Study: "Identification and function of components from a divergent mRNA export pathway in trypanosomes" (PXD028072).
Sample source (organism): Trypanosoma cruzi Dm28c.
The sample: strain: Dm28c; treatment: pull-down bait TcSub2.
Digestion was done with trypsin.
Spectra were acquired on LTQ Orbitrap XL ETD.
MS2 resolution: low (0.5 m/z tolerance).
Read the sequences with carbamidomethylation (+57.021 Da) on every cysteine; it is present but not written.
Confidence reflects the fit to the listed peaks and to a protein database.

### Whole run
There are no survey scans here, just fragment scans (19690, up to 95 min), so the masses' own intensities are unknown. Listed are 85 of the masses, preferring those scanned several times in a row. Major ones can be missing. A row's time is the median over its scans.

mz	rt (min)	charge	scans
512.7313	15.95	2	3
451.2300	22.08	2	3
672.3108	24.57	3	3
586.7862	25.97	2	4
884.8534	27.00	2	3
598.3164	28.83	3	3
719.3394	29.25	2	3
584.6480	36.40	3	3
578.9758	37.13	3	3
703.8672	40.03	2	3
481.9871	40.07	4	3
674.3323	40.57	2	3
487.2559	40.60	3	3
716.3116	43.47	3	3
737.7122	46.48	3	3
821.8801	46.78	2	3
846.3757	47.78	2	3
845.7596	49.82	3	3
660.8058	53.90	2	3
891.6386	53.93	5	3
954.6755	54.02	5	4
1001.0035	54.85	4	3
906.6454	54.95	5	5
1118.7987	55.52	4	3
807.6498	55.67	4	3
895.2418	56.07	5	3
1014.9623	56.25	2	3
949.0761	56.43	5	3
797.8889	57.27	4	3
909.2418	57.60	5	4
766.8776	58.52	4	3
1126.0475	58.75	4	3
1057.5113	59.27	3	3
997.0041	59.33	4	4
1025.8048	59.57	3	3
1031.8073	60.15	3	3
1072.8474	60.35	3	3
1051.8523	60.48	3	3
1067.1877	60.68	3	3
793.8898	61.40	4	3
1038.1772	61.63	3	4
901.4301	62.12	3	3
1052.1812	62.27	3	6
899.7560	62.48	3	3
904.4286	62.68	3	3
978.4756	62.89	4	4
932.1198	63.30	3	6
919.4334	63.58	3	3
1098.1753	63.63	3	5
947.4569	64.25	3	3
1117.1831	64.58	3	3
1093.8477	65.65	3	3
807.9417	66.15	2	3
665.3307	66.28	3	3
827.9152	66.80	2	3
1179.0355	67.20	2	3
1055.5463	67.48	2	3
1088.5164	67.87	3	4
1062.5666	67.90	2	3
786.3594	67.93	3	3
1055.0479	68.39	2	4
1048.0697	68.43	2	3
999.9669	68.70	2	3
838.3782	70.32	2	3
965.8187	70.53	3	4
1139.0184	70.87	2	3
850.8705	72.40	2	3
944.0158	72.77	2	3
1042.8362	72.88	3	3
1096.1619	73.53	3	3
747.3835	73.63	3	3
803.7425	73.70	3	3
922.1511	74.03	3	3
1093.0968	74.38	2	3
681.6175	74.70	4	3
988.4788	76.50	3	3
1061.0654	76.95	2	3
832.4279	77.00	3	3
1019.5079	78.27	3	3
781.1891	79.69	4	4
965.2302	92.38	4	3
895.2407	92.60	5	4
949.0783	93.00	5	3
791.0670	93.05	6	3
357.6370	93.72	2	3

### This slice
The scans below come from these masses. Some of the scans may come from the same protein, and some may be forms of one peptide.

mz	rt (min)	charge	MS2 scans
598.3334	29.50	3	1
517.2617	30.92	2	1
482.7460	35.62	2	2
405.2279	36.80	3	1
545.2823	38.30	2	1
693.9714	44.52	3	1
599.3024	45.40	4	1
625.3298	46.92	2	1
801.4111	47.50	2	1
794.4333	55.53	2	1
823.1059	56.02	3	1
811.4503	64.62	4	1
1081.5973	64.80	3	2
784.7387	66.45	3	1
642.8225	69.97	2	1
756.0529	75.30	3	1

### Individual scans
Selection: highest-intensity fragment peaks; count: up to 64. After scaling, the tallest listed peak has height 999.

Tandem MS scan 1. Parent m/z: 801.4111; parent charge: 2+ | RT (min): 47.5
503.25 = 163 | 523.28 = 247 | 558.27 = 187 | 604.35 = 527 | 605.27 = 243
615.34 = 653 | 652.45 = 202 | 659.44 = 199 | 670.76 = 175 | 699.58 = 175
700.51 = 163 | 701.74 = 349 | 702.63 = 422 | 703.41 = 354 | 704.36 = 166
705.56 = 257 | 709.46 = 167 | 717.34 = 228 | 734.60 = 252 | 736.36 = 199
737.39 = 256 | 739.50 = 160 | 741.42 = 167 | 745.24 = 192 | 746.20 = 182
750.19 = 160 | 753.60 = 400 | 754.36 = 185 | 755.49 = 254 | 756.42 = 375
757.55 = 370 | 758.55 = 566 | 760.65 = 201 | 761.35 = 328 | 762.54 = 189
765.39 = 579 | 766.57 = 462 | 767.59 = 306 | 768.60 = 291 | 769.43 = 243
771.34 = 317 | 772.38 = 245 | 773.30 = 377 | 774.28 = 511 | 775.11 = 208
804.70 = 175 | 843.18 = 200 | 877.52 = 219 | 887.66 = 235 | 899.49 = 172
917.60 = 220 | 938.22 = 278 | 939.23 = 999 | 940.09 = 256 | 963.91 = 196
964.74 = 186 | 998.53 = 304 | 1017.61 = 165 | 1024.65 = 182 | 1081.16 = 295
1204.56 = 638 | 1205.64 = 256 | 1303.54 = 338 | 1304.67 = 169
Identified fragments:
503.25 y4
604.35 y5 +T
703.41 y6 +V
917.60 y8 +LT
1204.56 y11 +GDD
1303.54 y12 +V
652.45 y12++
899.49 b9
998.53 b10 +V
605.27 y5 iso1
704.36 y6 iso1
1205.64 y11 iso1
1304.67 y12 iso1
Top candidate: AQVVGDDLTVTNVS[+27.9949]R
Posterior probability: 75%
Other candidates: AQVVGDDLTVT[+27.9949]NVSR (prob. 10%)
Localization is not certain.
Protein: phosphopyruvate hydratase (TCDM_04067, V5BRU1), if the peptide is right

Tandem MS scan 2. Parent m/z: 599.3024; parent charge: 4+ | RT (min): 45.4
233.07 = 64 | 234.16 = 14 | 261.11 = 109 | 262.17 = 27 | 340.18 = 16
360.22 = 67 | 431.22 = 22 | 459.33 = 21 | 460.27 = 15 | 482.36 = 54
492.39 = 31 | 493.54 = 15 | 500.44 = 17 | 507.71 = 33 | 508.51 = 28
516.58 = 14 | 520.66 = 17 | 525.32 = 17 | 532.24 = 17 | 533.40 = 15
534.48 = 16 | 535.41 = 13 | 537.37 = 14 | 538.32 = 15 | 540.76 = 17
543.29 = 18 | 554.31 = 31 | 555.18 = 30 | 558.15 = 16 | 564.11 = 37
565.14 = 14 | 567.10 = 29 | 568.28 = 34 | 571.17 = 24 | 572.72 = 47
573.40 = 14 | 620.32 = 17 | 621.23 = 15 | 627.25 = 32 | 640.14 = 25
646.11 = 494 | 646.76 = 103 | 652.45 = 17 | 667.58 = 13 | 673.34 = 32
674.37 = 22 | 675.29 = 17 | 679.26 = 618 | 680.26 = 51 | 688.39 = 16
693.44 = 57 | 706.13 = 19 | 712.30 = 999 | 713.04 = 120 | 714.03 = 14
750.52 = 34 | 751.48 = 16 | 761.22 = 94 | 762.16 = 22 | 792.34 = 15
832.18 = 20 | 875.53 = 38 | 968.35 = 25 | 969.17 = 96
Identified fragments:
507.71 y9++
693.44 y12++ +HYA
750.52 y14++ +GG
875.53 y16++ +SY
968.35 y18++ +GE
646.11 y18+++
679.26 y19+++ +V
761.22 y21+++ +FV
360.22 b3 +LFV
713.04 y13-H2O++
233.07 a2
261.11 y2 or b2
646.76 b12-H2O++ or b12-NH3++
712.30 y20+++ or b20+++
Top candidate: LFVVGESYGGHYAPATAHYINK
Posterior probability: 99%
Protein: Carboxypeptidase (TCDM_09013, V5B6G6)

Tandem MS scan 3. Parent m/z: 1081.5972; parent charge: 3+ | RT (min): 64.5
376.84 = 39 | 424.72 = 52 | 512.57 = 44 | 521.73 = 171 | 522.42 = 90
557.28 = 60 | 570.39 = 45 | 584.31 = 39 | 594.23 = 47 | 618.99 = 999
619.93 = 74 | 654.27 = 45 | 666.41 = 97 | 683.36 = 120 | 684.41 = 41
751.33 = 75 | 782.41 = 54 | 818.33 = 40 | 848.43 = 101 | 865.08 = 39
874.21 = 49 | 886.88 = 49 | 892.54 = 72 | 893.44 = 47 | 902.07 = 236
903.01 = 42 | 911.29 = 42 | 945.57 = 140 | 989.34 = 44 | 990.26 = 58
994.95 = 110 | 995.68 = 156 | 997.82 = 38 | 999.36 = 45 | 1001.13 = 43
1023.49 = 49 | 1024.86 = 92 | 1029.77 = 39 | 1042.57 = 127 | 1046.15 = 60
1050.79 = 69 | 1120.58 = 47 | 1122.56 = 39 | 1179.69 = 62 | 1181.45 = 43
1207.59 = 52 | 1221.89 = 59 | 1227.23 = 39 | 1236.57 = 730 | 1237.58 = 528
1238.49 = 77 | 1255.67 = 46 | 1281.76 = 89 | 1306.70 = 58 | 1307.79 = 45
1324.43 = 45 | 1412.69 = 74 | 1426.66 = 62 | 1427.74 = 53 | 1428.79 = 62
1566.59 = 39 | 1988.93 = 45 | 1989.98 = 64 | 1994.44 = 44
Identified fragments:
557.28 y5
654.27 y6 +P
751.33 y7 +P
848.43 y8 +P
424.72 y8++
945.57 y9 +P
1042.57 y10 +P
521.73 y10++
570.39 y11++ +P
1236.57 y12 +P
618.99 y12++
584.31 b6
683.36 b7 +V
782.41 b16++
1122.56 y11-NH3
666.41 b7-NH3
902.07 b19-H2O++
994.95 b21-H2O++
684.41 b7 iso1
1237.58 y12 iso1
Top candidate: VGSLNIVPTPLVSTNAASVSVPPPPPPPPPSTR
Posterior probability: 90%
Protein: RRM domain-containing protein (TCDM_01744, V5BNU6)

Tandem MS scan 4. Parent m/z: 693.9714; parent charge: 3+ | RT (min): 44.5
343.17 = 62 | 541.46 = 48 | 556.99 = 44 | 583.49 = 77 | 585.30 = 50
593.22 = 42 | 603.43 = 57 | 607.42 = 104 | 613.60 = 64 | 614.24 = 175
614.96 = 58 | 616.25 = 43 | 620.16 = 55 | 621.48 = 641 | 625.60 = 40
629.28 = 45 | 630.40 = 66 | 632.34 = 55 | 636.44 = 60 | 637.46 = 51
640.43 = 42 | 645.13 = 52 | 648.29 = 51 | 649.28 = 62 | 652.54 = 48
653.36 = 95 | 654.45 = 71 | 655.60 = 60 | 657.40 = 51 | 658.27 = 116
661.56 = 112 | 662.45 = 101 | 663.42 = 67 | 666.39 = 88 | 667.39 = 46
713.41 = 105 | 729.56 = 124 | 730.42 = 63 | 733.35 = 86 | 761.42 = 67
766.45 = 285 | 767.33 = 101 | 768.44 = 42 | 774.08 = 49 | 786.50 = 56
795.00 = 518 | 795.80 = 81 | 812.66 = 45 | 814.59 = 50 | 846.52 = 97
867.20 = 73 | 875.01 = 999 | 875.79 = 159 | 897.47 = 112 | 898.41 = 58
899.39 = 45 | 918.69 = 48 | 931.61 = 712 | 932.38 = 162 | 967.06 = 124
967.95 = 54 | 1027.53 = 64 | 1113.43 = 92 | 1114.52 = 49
Identified fragments:
897.47 y7
1113.43 y9 +SE
729.56 y13++
795.00 y14++ +M
875.01 y15++ +C
931.61 y16++ +I
621.48 y16+++
967.06 y17++ +A
846.52 b15++
616.25 y5-NH3
898.41 y7 iso1
1114.52 y9 iso1
Top candidate: FAICMDSAASETYDENKK
Posterior probability: 90%
Protein: phosphopyruvate hydratase (TCDM_04067, V5BRU1)

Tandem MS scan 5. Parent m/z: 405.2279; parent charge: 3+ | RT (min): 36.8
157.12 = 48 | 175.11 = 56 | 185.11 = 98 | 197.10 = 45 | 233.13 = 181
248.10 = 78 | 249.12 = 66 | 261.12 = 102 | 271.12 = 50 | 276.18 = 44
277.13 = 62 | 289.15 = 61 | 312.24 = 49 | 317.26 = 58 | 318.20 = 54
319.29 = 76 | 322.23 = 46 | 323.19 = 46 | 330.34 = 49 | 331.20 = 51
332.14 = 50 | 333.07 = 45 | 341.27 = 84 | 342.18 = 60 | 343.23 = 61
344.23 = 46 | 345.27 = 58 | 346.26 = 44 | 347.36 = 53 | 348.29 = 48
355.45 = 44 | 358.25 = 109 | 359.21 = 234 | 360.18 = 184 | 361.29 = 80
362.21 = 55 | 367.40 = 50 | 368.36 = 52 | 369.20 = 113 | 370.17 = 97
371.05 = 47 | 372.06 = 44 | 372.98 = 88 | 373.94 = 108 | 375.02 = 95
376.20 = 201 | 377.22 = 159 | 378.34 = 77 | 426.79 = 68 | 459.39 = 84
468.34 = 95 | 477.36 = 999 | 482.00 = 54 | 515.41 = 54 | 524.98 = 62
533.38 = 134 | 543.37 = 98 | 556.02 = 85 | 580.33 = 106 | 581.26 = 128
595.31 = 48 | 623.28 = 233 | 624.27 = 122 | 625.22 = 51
Identified fragments:
175.11 y1 +R
317.26 y3 +AA
376.20 y7++
477.36 y9++ +TT
261.12 b2 +FI
233.13 a2
Top candidate: FITTLSPHAAR
Posterior probability: 99%
Protein: Flagellar attachment zone protein 1 conserved domain-containing protein (TCDM_06643, V5DCF9)

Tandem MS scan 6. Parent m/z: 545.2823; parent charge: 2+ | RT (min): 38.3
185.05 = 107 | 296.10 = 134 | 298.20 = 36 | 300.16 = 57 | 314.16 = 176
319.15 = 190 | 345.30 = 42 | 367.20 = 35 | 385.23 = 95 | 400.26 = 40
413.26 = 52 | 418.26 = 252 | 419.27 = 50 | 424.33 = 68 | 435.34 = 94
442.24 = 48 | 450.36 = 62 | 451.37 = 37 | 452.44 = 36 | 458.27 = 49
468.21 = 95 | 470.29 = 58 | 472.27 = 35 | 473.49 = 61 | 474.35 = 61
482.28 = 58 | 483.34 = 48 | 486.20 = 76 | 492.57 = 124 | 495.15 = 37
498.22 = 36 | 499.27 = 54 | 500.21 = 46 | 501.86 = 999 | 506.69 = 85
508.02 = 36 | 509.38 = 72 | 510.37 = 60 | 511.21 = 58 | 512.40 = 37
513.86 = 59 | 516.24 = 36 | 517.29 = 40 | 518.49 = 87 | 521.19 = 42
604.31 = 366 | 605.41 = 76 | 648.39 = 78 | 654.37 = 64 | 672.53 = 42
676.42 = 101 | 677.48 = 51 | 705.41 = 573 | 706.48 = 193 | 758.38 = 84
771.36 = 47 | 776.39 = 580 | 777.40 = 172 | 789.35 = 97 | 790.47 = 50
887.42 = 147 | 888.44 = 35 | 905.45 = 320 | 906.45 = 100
Identified fragments:
319.15 y3 +TAK
418.26 y4 +V
604.31 y5 +W
705.41 y6 +T
776.39 y7 +A
905.45 y8 +E
501.86 y9++ +P
185.05 b2 +SP
314.16 b3 +E
385.23 b4 +A
486.20 b5 +T
771.36 b7 +WV
400.26 y4-H2O
758.38 y7-H2O
887.42 y8-H2O
296.10 b3-H2O
367.20 b4-H2O
468.21 b5-H2O
419.27 y4 iso1
605.41 y5 iso1
706.48 y6 iso1
777.40 y7 iso1
906.45 y8 iso1
Top candidate: SPEATWVTAK
Posterior probability: 99%
Protein: phosphopyruvate hydratase (TCDM_04067, V5BRU1)

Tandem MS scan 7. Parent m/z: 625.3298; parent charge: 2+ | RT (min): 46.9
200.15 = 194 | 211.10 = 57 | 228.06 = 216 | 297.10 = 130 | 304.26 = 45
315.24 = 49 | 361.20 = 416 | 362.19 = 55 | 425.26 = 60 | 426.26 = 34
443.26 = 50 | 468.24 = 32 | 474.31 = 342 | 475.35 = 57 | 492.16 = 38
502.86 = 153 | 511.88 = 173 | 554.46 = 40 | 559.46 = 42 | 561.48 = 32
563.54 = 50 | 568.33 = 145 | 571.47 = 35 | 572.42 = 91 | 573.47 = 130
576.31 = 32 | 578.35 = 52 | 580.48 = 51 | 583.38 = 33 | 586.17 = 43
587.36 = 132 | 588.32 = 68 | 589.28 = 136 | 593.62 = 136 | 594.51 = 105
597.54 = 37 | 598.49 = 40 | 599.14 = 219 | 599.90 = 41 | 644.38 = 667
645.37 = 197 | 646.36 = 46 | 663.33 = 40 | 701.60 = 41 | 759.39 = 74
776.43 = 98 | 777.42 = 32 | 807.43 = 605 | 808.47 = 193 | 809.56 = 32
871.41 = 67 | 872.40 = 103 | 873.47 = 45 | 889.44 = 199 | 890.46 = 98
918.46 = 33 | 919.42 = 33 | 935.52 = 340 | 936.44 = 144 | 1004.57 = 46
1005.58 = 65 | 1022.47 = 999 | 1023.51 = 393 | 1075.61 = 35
Identified fragments:
304.26 y2 +ER
361.20 y3 +G
474.31 y4 +I
587.36 y5 +L
644.38 y6 +G
807.43 y7 +Y
935.52 y8 +Q
468.24 y8++
1022.47 y9 +S
511.88 y9++
568.33 y10++ +L
228.06 b2 +NL
315.24 b3 +S
443.26 b4 +Q
663.33 b6 +YG
776.43 b7 +L
889.44 b8 +I
1075.61 b10 +GE
1004.57 y9-H2O
1005.58 y9-NH3
502.86 y9-H2O++
211.10 b2-NH3
297.10 b3-H2O
425.26 b4-H2O
589.28 b5-NH3
759.39 b7-NH3
871.41 b8-H2O
872.40 b8-NH3
200.15 a2
362.19 y3 iso1
475.35 y4 iso1
645.37 y6 iso1
777.42 b7 iso1
808.47 y7 iso1
873.47 b8-NH3 iso1
890.46 b8 iso1
936.44 y8 iso1
1023.51 y9 iso1
Top candidate: NLSQYGLIGER
Posterior probability: 99%
Protein: RRM domain-containing protein (TCDM_01744, V5BNU6)

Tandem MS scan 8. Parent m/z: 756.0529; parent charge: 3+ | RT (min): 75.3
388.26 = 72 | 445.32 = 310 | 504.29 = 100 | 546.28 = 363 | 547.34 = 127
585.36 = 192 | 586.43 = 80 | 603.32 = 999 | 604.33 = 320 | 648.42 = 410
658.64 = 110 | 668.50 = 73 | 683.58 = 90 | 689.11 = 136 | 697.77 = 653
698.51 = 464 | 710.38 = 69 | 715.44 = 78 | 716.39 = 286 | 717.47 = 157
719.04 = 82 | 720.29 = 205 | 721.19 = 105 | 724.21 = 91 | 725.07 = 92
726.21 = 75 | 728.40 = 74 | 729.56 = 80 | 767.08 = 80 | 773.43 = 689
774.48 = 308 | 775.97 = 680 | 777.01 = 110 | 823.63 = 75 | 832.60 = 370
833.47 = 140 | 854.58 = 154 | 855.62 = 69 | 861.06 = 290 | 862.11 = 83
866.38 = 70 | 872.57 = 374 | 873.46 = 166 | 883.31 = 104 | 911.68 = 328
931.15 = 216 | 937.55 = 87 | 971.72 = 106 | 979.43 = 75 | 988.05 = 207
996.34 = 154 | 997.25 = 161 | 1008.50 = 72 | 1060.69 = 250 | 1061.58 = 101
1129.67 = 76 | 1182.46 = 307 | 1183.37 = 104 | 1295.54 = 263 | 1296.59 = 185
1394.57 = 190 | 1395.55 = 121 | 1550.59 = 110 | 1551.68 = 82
Identified fragments:
388.26 y3 +QIK
445.32 y4 +G
546.28 y5 +T
603.32 y6 +G
716.39 y7 +L
773.43 y8 +G
872.57 y9 +V
971.72 y10 +V
997.25 y19++
504.29 b5
720.29 b7 +DT
883.31 b8 +Y
996.34 b9 +I
1182.46 b11 +AD
1295.54 b12 +L
648.42 b12++
1394.57 b13 +V
697.77 b13++
1550.59 b15 +VG
775.97 b15++
832.60 b16++ +L
861.06 b17++ +G
911.68 b18++ +T
1060.69 b21++ +GQI
585.36 y6-H2O
854.58 y9-H2O
683.58 y14-H2O++
937.55 y18-H2O++
988.05 y19-H2O++
767.08 b15-H2O++
823.63 b16-H2O++
931.15 b19-H2O++
547.34 y5 iso1
586.43 y6-H2O iso1
604.33 y6 iso1
717.47 y7 iso1
721.19 b7 iso1
774.48 y8 iso1
855.62 y9-H2O iso1
873.46 y9 iso1
1183.37 b11 iso1
1296.59 b12 iso1
1395.55 b13 iso1
1551.68 b15 iso1
Top candidate: SGETEDTYIADLVVGLGTGQIK
Posterior probability: 99%
Protein: phosphopyruvate hydratase (TCDM_04067, V5BRU1)

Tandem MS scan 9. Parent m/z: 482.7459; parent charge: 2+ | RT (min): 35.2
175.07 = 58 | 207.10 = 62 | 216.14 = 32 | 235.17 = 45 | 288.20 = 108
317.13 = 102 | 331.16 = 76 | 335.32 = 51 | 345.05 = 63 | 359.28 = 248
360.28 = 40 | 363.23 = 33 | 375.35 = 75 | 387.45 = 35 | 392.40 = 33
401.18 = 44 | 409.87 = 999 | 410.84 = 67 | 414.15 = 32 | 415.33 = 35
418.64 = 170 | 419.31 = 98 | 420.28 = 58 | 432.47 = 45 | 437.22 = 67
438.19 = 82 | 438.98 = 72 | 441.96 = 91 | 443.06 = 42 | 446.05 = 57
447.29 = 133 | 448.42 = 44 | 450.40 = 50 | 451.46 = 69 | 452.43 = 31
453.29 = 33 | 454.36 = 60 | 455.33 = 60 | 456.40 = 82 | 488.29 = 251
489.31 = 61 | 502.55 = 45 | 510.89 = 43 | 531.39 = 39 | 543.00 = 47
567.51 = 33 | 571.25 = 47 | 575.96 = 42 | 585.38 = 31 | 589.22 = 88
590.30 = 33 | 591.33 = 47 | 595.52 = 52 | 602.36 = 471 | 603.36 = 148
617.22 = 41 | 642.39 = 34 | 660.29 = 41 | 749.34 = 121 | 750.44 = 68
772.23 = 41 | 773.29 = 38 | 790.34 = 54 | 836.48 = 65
Identified fragments:
175.07 y1 +R
288.20 y2 +L
359.28 y3 +A
488.29 y4 +E
602.36 y5 +N
749.34 y6 +F
836.48 y7 +S
418.64 y7++
447.29 y8++ +G
216.14 b3 +AGS
363.23 b4 +F
790.34 b8
409.87 y7-H2O++
589.22 b6-NH3
660.29 b7-NH3
360.28 y3 iso1
489.31 y4 iso1
590.30 b6-NH3 iso1
603.36 y5 iso1
750.44 y6 iso1
Top candidate: AGSFNEALR
Posterior probability: 99%
Protein: phosphopyruvate hydratase (TCDM_04067, V5BRU1)

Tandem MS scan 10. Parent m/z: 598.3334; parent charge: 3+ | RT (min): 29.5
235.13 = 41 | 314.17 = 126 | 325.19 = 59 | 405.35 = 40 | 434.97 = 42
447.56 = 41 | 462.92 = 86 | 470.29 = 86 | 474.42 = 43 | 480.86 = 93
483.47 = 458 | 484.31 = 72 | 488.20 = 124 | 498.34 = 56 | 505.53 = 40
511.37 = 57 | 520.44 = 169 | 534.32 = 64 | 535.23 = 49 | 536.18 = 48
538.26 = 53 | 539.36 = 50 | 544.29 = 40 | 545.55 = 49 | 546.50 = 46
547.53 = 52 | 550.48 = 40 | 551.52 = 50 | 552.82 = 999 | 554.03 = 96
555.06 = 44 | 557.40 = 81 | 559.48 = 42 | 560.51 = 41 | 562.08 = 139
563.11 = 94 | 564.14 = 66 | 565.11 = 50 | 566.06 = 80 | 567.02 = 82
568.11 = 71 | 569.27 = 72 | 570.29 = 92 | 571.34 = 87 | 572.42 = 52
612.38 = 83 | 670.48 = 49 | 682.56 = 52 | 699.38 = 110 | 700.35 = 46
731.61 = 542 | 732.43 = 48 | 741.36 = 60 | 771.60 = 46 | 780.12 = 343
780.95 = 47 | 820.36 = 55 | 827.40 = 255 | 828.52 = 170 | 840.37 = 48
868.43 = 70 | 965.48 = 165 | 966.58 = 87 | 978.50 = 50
Identified fragments: no assignments
Top candidate: unknown

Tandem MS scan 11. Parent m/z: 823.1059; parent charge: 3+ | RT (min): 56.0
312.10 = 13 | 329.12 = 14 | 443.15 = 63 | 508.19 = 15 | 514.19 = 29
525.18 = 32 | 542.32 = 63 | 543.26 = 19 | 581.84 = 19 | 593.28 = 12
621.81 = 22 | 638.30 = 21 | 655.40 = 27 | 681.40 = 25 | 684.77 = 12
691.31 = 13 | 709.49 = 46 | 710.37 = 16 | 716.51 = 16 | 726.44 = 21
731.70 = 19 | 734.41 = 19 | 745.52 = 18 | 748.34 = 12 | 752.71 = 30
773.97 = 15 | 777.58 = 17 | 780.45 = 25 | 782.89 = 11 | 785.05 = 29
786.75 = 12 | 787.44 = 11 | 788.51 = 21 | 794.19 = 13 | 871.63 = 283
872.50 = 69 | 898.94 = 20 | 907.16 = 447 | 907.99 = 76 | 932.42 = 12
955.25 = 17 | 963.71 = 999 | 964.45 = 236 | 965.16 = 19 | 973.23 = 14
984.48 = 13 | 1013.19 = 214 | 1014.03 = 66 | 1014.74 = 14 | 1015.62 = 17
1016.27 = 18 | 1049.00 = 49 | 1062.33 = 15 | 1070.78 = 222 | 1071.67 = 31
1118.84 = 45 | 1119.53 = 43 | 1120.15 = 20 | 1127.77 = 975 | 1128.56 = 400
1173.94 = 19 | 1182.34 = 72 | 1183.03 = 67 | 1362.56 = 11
Identified fragments:
681.40 y12++
871.63 y16++
907.16 y17++ +A
963.71 y18++ +L
1013.19 y19++ +V
1070.78 y20++ +D
1127.77 y21++ +N
443.15 b4
542.32 b5 +V
655.40 b6 +L
726.44 b7 +A
1118.84 y21-H2O++
525.18 b5-NH3
709.49 b7-NH3
543.26 b5 iso1
710.37 b7-NH3 iso1
Top candidate: NVNDVLAPALVGKDELQQSTLDK
Posterior probability: 90%
Protein: phosphopyruvate hydratase (TCDM_04067, V5BRU1)

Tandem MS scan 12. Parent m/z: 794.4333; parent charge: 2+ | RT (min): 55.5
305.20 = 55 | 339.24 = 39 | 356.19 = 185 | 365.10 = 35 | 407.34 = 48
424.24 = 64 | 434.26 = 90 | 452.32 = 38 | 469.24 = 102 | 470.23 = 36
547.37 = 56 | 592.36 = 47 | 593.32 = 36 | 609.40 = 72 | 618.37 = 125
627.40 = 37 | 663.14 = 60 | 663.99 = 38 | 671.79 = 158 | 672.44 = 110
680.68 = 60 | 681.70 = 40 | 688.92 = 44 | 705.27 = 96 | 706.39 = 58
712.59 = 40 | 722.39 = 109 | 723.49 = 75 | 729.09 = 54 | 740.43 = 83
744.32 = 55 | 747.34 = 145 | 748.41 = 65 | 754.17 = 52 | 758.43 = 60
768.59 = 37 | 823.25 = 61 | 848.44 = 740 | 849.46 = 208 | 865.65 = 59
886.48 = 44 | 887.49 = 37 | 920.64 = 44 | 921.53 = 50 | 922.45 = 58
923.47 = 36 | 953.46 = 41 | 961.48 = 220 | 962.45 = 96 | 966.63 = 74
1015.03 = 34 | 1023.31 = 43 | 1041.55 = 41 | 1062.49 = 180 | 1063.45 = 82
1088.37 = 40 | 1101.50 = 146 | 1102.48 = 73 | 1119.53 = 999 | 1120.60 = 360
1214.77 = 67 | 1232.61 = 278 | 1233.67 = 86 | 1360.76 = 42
Identified fragments:
305.20 y3 +ASK
434.26 y4 +E
547.37 y5 +I
618.37 y6 +A
747.34 y7 +E
848.44 y8 +T
961.48 y9 +I
1062.49 y10 +T
1119.53 y11 +G
1232.61 y12 +I
1360.76 y13 +Q
356.19 b3 +INQ
469.24 b4 +I
627.40 b6 +GT
740.43 b7 +I
1041.55 b10 +TEA
1101.50 y11-H2O
671.79 y13-H2O++
339.24 b3-NH3
452.32 b4-NH3
609.40 b6-H2O
722.39 b7-H2O
953.46 b9-NH3
470.23 b4 iso1
748.41 y7 iso1
849.46 y8 iso1
962.45 y9 iso1
1063.45 y10 iso1
1120.60 y11 iso1
1233.67 y12 iso1
Top candidate: INQIGTITEAIEASK
Posterior probability: 99%
Protein: phosphopyruvate hydratase (TCDM_04067, V5BRU1)

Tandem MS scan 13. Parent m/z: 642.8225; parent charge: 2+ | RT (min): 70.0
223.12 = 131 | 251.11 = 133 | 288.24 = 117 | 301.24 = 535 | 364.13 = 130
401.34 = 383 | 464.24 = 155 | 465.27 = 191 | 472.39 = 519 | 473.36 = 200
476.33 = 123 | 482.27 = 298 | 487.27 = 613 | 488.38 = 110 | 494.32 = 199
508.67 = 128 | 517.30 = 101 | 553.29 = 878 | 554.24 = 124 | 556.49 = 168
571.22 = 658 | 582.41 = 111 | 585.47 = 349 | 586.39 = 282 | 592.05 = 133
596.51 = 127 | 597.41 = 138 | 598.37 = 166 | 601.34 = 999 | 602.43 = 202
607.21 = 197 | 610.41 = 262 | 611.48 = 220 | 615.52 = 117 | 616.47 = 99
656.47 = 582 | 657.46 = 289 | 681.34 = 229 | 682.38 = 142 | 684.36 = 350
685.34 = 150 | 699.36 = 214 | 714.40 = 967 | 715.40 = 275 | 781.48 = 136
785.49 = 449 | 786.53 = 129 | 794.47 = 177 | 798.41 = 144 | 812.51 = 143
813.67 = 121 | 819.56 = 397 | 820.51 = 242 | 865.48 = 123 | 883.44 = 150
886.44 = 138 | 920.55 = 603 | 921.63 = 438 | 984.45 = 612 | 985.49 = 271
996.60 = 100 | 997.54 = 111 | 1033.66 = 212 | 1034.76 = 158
Identified fragments:
301.24 y3 +PGK
487.27 y4 +W
601.34 y5 +N
714.40 y6 +L
785.49 y7 +A
886.44 y8 +T
494.32 y9++ +T
571.22 b5
684.36 b6 +L
798.41 b7 +N
984.45 b8 +W
482.27 b4-H2O
553.29 b5-H2O
488.38 y4 iso1
602.43 y5 iso1
685.34 b6 iso1
715.40 y6 iso1
786.53 y7 iso1
985.49 b8 iso1
Top candidate: [-17.0265]-QWTTALNWPGK
Posterior probability: 99%
Protein: Carboxypeptidase (TCDM_09013, V5B6G6)

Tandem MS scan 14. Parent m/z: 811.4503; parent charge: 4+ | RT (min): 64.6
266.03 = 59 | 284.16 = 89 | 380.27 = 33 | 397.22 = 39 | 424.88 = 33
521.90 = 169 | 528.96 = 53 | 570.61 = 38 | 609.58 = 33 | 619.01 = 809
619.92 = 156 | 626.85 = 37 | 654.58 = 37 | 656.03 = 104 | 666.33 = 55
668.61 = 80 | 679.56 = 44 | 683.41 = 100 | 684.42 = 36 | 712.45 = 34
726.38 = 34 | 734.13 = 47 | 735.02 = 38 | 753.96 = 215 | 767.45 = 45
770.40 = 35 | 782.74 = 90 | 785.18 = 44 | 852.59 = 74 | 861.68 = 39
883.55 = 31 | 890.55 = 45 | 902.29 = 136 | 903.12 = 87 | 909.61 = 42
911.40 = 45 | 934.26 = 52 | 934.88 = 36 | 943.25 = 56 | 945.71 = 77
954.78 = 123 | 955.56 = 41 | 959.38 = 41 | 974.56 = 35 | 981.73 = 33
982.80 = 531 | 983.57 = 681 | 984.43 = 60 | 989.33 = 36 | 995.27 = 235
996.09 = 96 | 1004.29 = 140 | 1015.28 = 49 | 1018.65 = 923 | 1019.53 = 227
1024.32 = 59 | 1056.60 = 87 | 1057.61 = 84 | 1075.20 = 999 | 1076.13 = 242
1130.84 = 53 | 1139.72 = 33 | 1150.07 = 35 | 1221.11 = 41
The same neutral mass as scan 3, at another charge and at about the same time. Shared peaks include scan 3's b7, b16++, y8++, y10++ and y12++.
Identified fragments:
424.88 y8++
521.90 y10++ +PP
1139.72 y11 +P
619.01 y12++ +P
668.61 y13++ +V
983.57 y20++
683.41 b7
782.74 b16++
861.68 b18++ +AS
954.78 b20++ +VS
1004.29 b21++ +V
902.29 b19-H2O++
995.27 b21-H2O++
684.42 b7 iso1
Top candidate: VGSLNIVPTPLVSTNAASVSVPPPPPPPPPSTR
Posterior probability: 90%
Protein: RRM domain-containing protein (TCDM_01744, V5BNU6)

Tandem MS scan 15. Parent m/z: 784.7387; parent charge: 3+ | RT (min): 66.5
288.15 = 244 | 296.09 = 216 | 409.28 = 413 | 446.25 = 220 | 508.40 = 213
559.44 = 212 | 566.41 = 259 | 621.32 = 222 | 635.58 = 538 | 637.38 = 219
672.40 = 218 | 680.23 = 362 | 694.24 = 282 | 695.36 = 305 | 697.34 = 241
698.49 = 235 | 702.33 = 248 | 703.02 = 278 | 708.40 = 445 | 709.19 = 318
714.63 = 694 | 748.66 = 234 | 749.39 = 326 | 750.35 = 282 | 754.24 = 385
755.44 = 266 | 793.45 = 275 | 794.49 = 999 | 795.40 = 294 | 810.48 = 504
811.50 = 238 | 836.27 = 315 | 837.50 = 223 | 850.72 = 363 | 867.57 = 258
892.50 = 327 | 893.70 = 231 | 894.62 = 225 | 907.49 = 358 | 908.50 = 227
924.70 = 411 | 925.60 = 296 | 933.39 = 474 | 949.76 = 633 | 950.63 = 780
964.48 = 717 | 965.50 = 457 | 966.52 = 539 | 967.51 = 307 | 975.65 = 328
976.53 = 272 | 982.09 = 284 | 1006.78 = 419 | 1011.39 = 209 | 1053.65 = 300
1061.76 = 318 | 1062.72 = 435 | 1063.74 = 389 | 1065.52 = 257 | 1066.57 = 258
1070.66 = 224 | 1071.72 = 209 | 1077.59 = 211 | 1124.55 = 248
Identified fragments:
288.15 y2 +IR
680.23 y5 +NYD
794.49 y6 +N
907.49 y7 +L
964.48 y8 +G
1065.52 y9 +T
933.39 y17++
1070.66 y19++ +CN
697.34 b6
810.48 b7 +I
867.57 b8 +G
966.52 b9 +V
695.36 b13++
975.65 b18++
793.45 b7-NH3
635.58 b12-H2O++
714.63 b14-H2O++
795.40 y6 iso1
811.50 b7 iso1
908.50 y7 iso1
965.50 y8 iso1
967.51 b9 iso1
Top candidate: VLCNPIIGVYSATGLNNYDIR
Posterior probability: 99%
Protein: Carboxypeptidase (TCDM_09013, V5B6G6)

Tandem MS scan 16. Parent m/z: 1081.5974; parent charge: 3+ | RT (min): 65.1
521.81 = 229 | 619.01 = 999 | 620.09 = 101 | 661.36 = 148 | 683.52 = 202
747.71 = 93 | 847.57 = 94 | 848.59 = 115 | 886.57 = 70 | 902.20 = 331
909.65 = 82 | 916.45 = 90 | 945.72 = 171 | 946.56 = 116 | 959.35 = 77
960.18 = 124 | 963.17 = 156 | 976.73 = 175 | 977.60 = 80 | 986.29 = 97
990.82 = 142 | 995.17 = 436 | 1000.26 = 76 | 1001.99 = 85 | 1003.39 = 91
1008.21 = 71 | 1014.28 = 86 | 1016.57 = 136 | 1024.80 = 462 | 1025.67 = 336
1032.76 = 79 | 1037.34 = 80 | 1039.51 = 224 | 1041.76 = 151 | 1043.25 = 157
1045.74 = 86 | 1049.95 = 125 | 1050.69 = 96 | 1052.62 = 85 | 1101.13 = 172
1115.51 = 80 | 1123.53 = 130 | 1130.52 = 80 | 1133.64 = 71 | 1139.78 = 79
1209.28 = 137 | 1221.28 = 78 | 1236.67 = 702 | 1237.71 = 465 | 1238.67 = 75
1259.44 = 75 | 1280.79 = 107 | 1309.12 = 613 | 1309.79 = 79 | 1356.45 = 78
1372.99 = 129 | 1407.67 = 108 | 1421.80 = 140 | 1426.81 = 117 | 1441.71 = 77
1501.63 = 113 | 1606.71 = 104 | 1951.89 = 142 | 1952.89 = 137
The same precursor as scan 3. Recurring here: that scan's b7, y8, y10++, y12 and y12++.
Identified fragments:
848.59 y8
521.81 y10++ +PP
1139.78 y11 +P
1236.67 y12 +P
619.01 y12++
1280.79 y26++
683.52 b7
1052.62 b22++
1101.13 b23++ +P
902.20 b19-H2O++
995.17 b21-H2O++
945.72 y9 or b20-H2O++
1237.71 y12 iso1
Top candidate: VGSLNIVPTPLVSTNAASVSVPPPPPPPPPSTR
Posterior probability: 60%
Protein: RRM domain-containing protein (TCDM_01744, V5BNU6), if the peptide is right

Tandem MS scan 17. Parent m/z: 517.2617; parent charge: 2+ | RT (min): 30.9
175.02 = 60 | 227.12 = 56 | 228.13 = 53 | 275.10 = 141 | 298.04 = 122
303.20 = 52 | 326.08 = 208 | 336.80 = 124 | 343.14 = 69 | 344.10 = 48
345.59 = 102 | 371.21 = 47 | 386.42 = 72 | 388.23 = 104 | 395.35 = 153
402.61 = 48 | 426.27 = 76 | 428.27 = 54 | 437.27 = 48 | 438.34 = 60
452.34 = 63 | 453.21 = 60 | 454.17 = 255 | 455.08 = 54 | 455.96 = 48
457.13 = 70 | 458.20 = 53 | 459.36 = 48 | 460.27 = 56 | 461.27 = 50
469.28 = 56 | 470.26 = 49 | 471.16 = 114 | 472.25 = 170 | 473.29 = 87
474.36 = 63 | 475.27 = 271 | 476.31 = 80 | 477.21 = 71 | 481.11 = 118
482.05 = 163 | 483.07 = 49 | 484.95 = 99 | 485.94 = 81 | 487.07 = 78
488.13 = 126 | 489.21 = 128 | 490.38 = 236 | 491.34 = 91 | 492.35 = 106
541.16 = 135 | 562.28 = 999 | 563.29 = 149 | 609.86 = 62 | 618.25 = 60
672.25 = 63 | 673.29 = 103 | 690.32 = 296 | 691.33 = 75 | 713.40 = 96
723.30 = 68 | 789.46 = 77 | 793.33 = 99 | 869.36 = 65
Identified fragments:
275.10 y3 +GAK
388.23 y4 +L
475.27 y5 +S
562.28 y6 +S
690.32 y7 +Q
345.59 y7++
789.46 y8 +V
395.35 y8++
344.10 b3 +EDV
472.25 b4 +Q
371.21 y4-NH3
672.25 y7-H2O
673.29 y7-NH3
227.12 b2-H2O
326.08 b3-H2O
454.17 b4-H2O
541.16 b5-H2O
869.36 b9-H2O
618.25 a6
476.31 y5 iso1
563.29 y6 iso1
691.33 y7 iso1
Top candidate: EDVQSSLGAK
Posterior probability: 99%
Protein: Carboxypeptidase (TCDM_09013, V5B6G6)

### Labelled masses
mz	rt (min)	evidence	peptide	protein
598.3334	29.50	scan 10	unassigned	-
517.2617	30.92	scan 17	EDVQSSLGAK	Carboxypeptidase (V5B6G6)
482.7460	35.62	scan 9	AGSFNEALR	phosphopyruvate hydratase (V5BRU1)
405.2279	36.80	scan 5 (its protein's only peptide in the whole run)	FITTLSPHAAR	Flagellar attachment zone protein 1 conserved domain-containing protein (V5DCF9) (rests on one peptide)
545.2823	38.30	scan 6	SPEATWVTAK	phosphopyruvate hydratase (V5BRU1)
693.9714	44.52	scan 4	FAICMDSAASETYDENKK	phosphopyruvate hydratase (V5BRU1)
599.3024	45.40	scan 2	LFVVGESYGGHYAPATAHYINK	Carboxypeptidase (V5B6G6)
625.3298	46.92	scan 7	NLSQYGLIGER	RRM domain-containing protein (V5BNU6)
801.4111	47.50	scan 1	AQVVGDDLTVTNVS[+27.9949]R (uncertain)	phosphopyruvate hydratase (V5BRU1), if the peptide is right
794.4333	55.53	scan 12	INQIGTITEAIEASK	phosphopyruvate hydratase (V5BRU1)
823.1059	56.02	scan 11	NVNDVLAPALVGKDELQQSTLDK	phosphopyruvate hydratase (V5BRU1)
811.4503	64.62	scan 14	VGSLNIVPTPLVSTNAASVSVPPPPPPPPPSTR	RRM domain-containing protein (V5BNU6)
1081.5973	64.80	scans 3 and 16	VGSLNIVPTPLVSTNAASVSVPPPPPPPPPSTR	RRM domain-containing protein (V5BNU6)
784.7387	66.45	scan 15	VLCNPIIGVYSATGLNNYDIR	Carboxypeptidase (V5B6G6)
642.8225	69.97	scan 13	[-17.0265]-QWTTALNWPGK	Carboxypeptidase (V5B6G6)
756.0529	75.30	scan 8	SGETEDTYIADLVVGLGTGQIK	phosphopyruvate hydratase (V5BRU1)

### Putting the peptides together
- Scans 2, 13, 15 and 17: 4 peptides of Carboxypeptidase (TCDM_09013, V5B6G6). These scans cover residues 176-197, 284-304, 325-334 and 389-399 of its 466 residues.
- Scans 3, 7 and 14: 2 peptides of RRM domain-containing protein (TCDM_01744, V5BNU6). These scans cover residues 236-279 of its 307 residues. Scan 16 may belong here too.
- Scans 4, 6, 8, 9, 11 and 12: 6 peptides of phosphopyruvate hydratase (TCDM_04067, V5BRU1). These scans cover residues 68-90, 173-181, 238-255, 263-272, 344-358 and 373-394 of its 429 residues. Scan 1 may belong here too.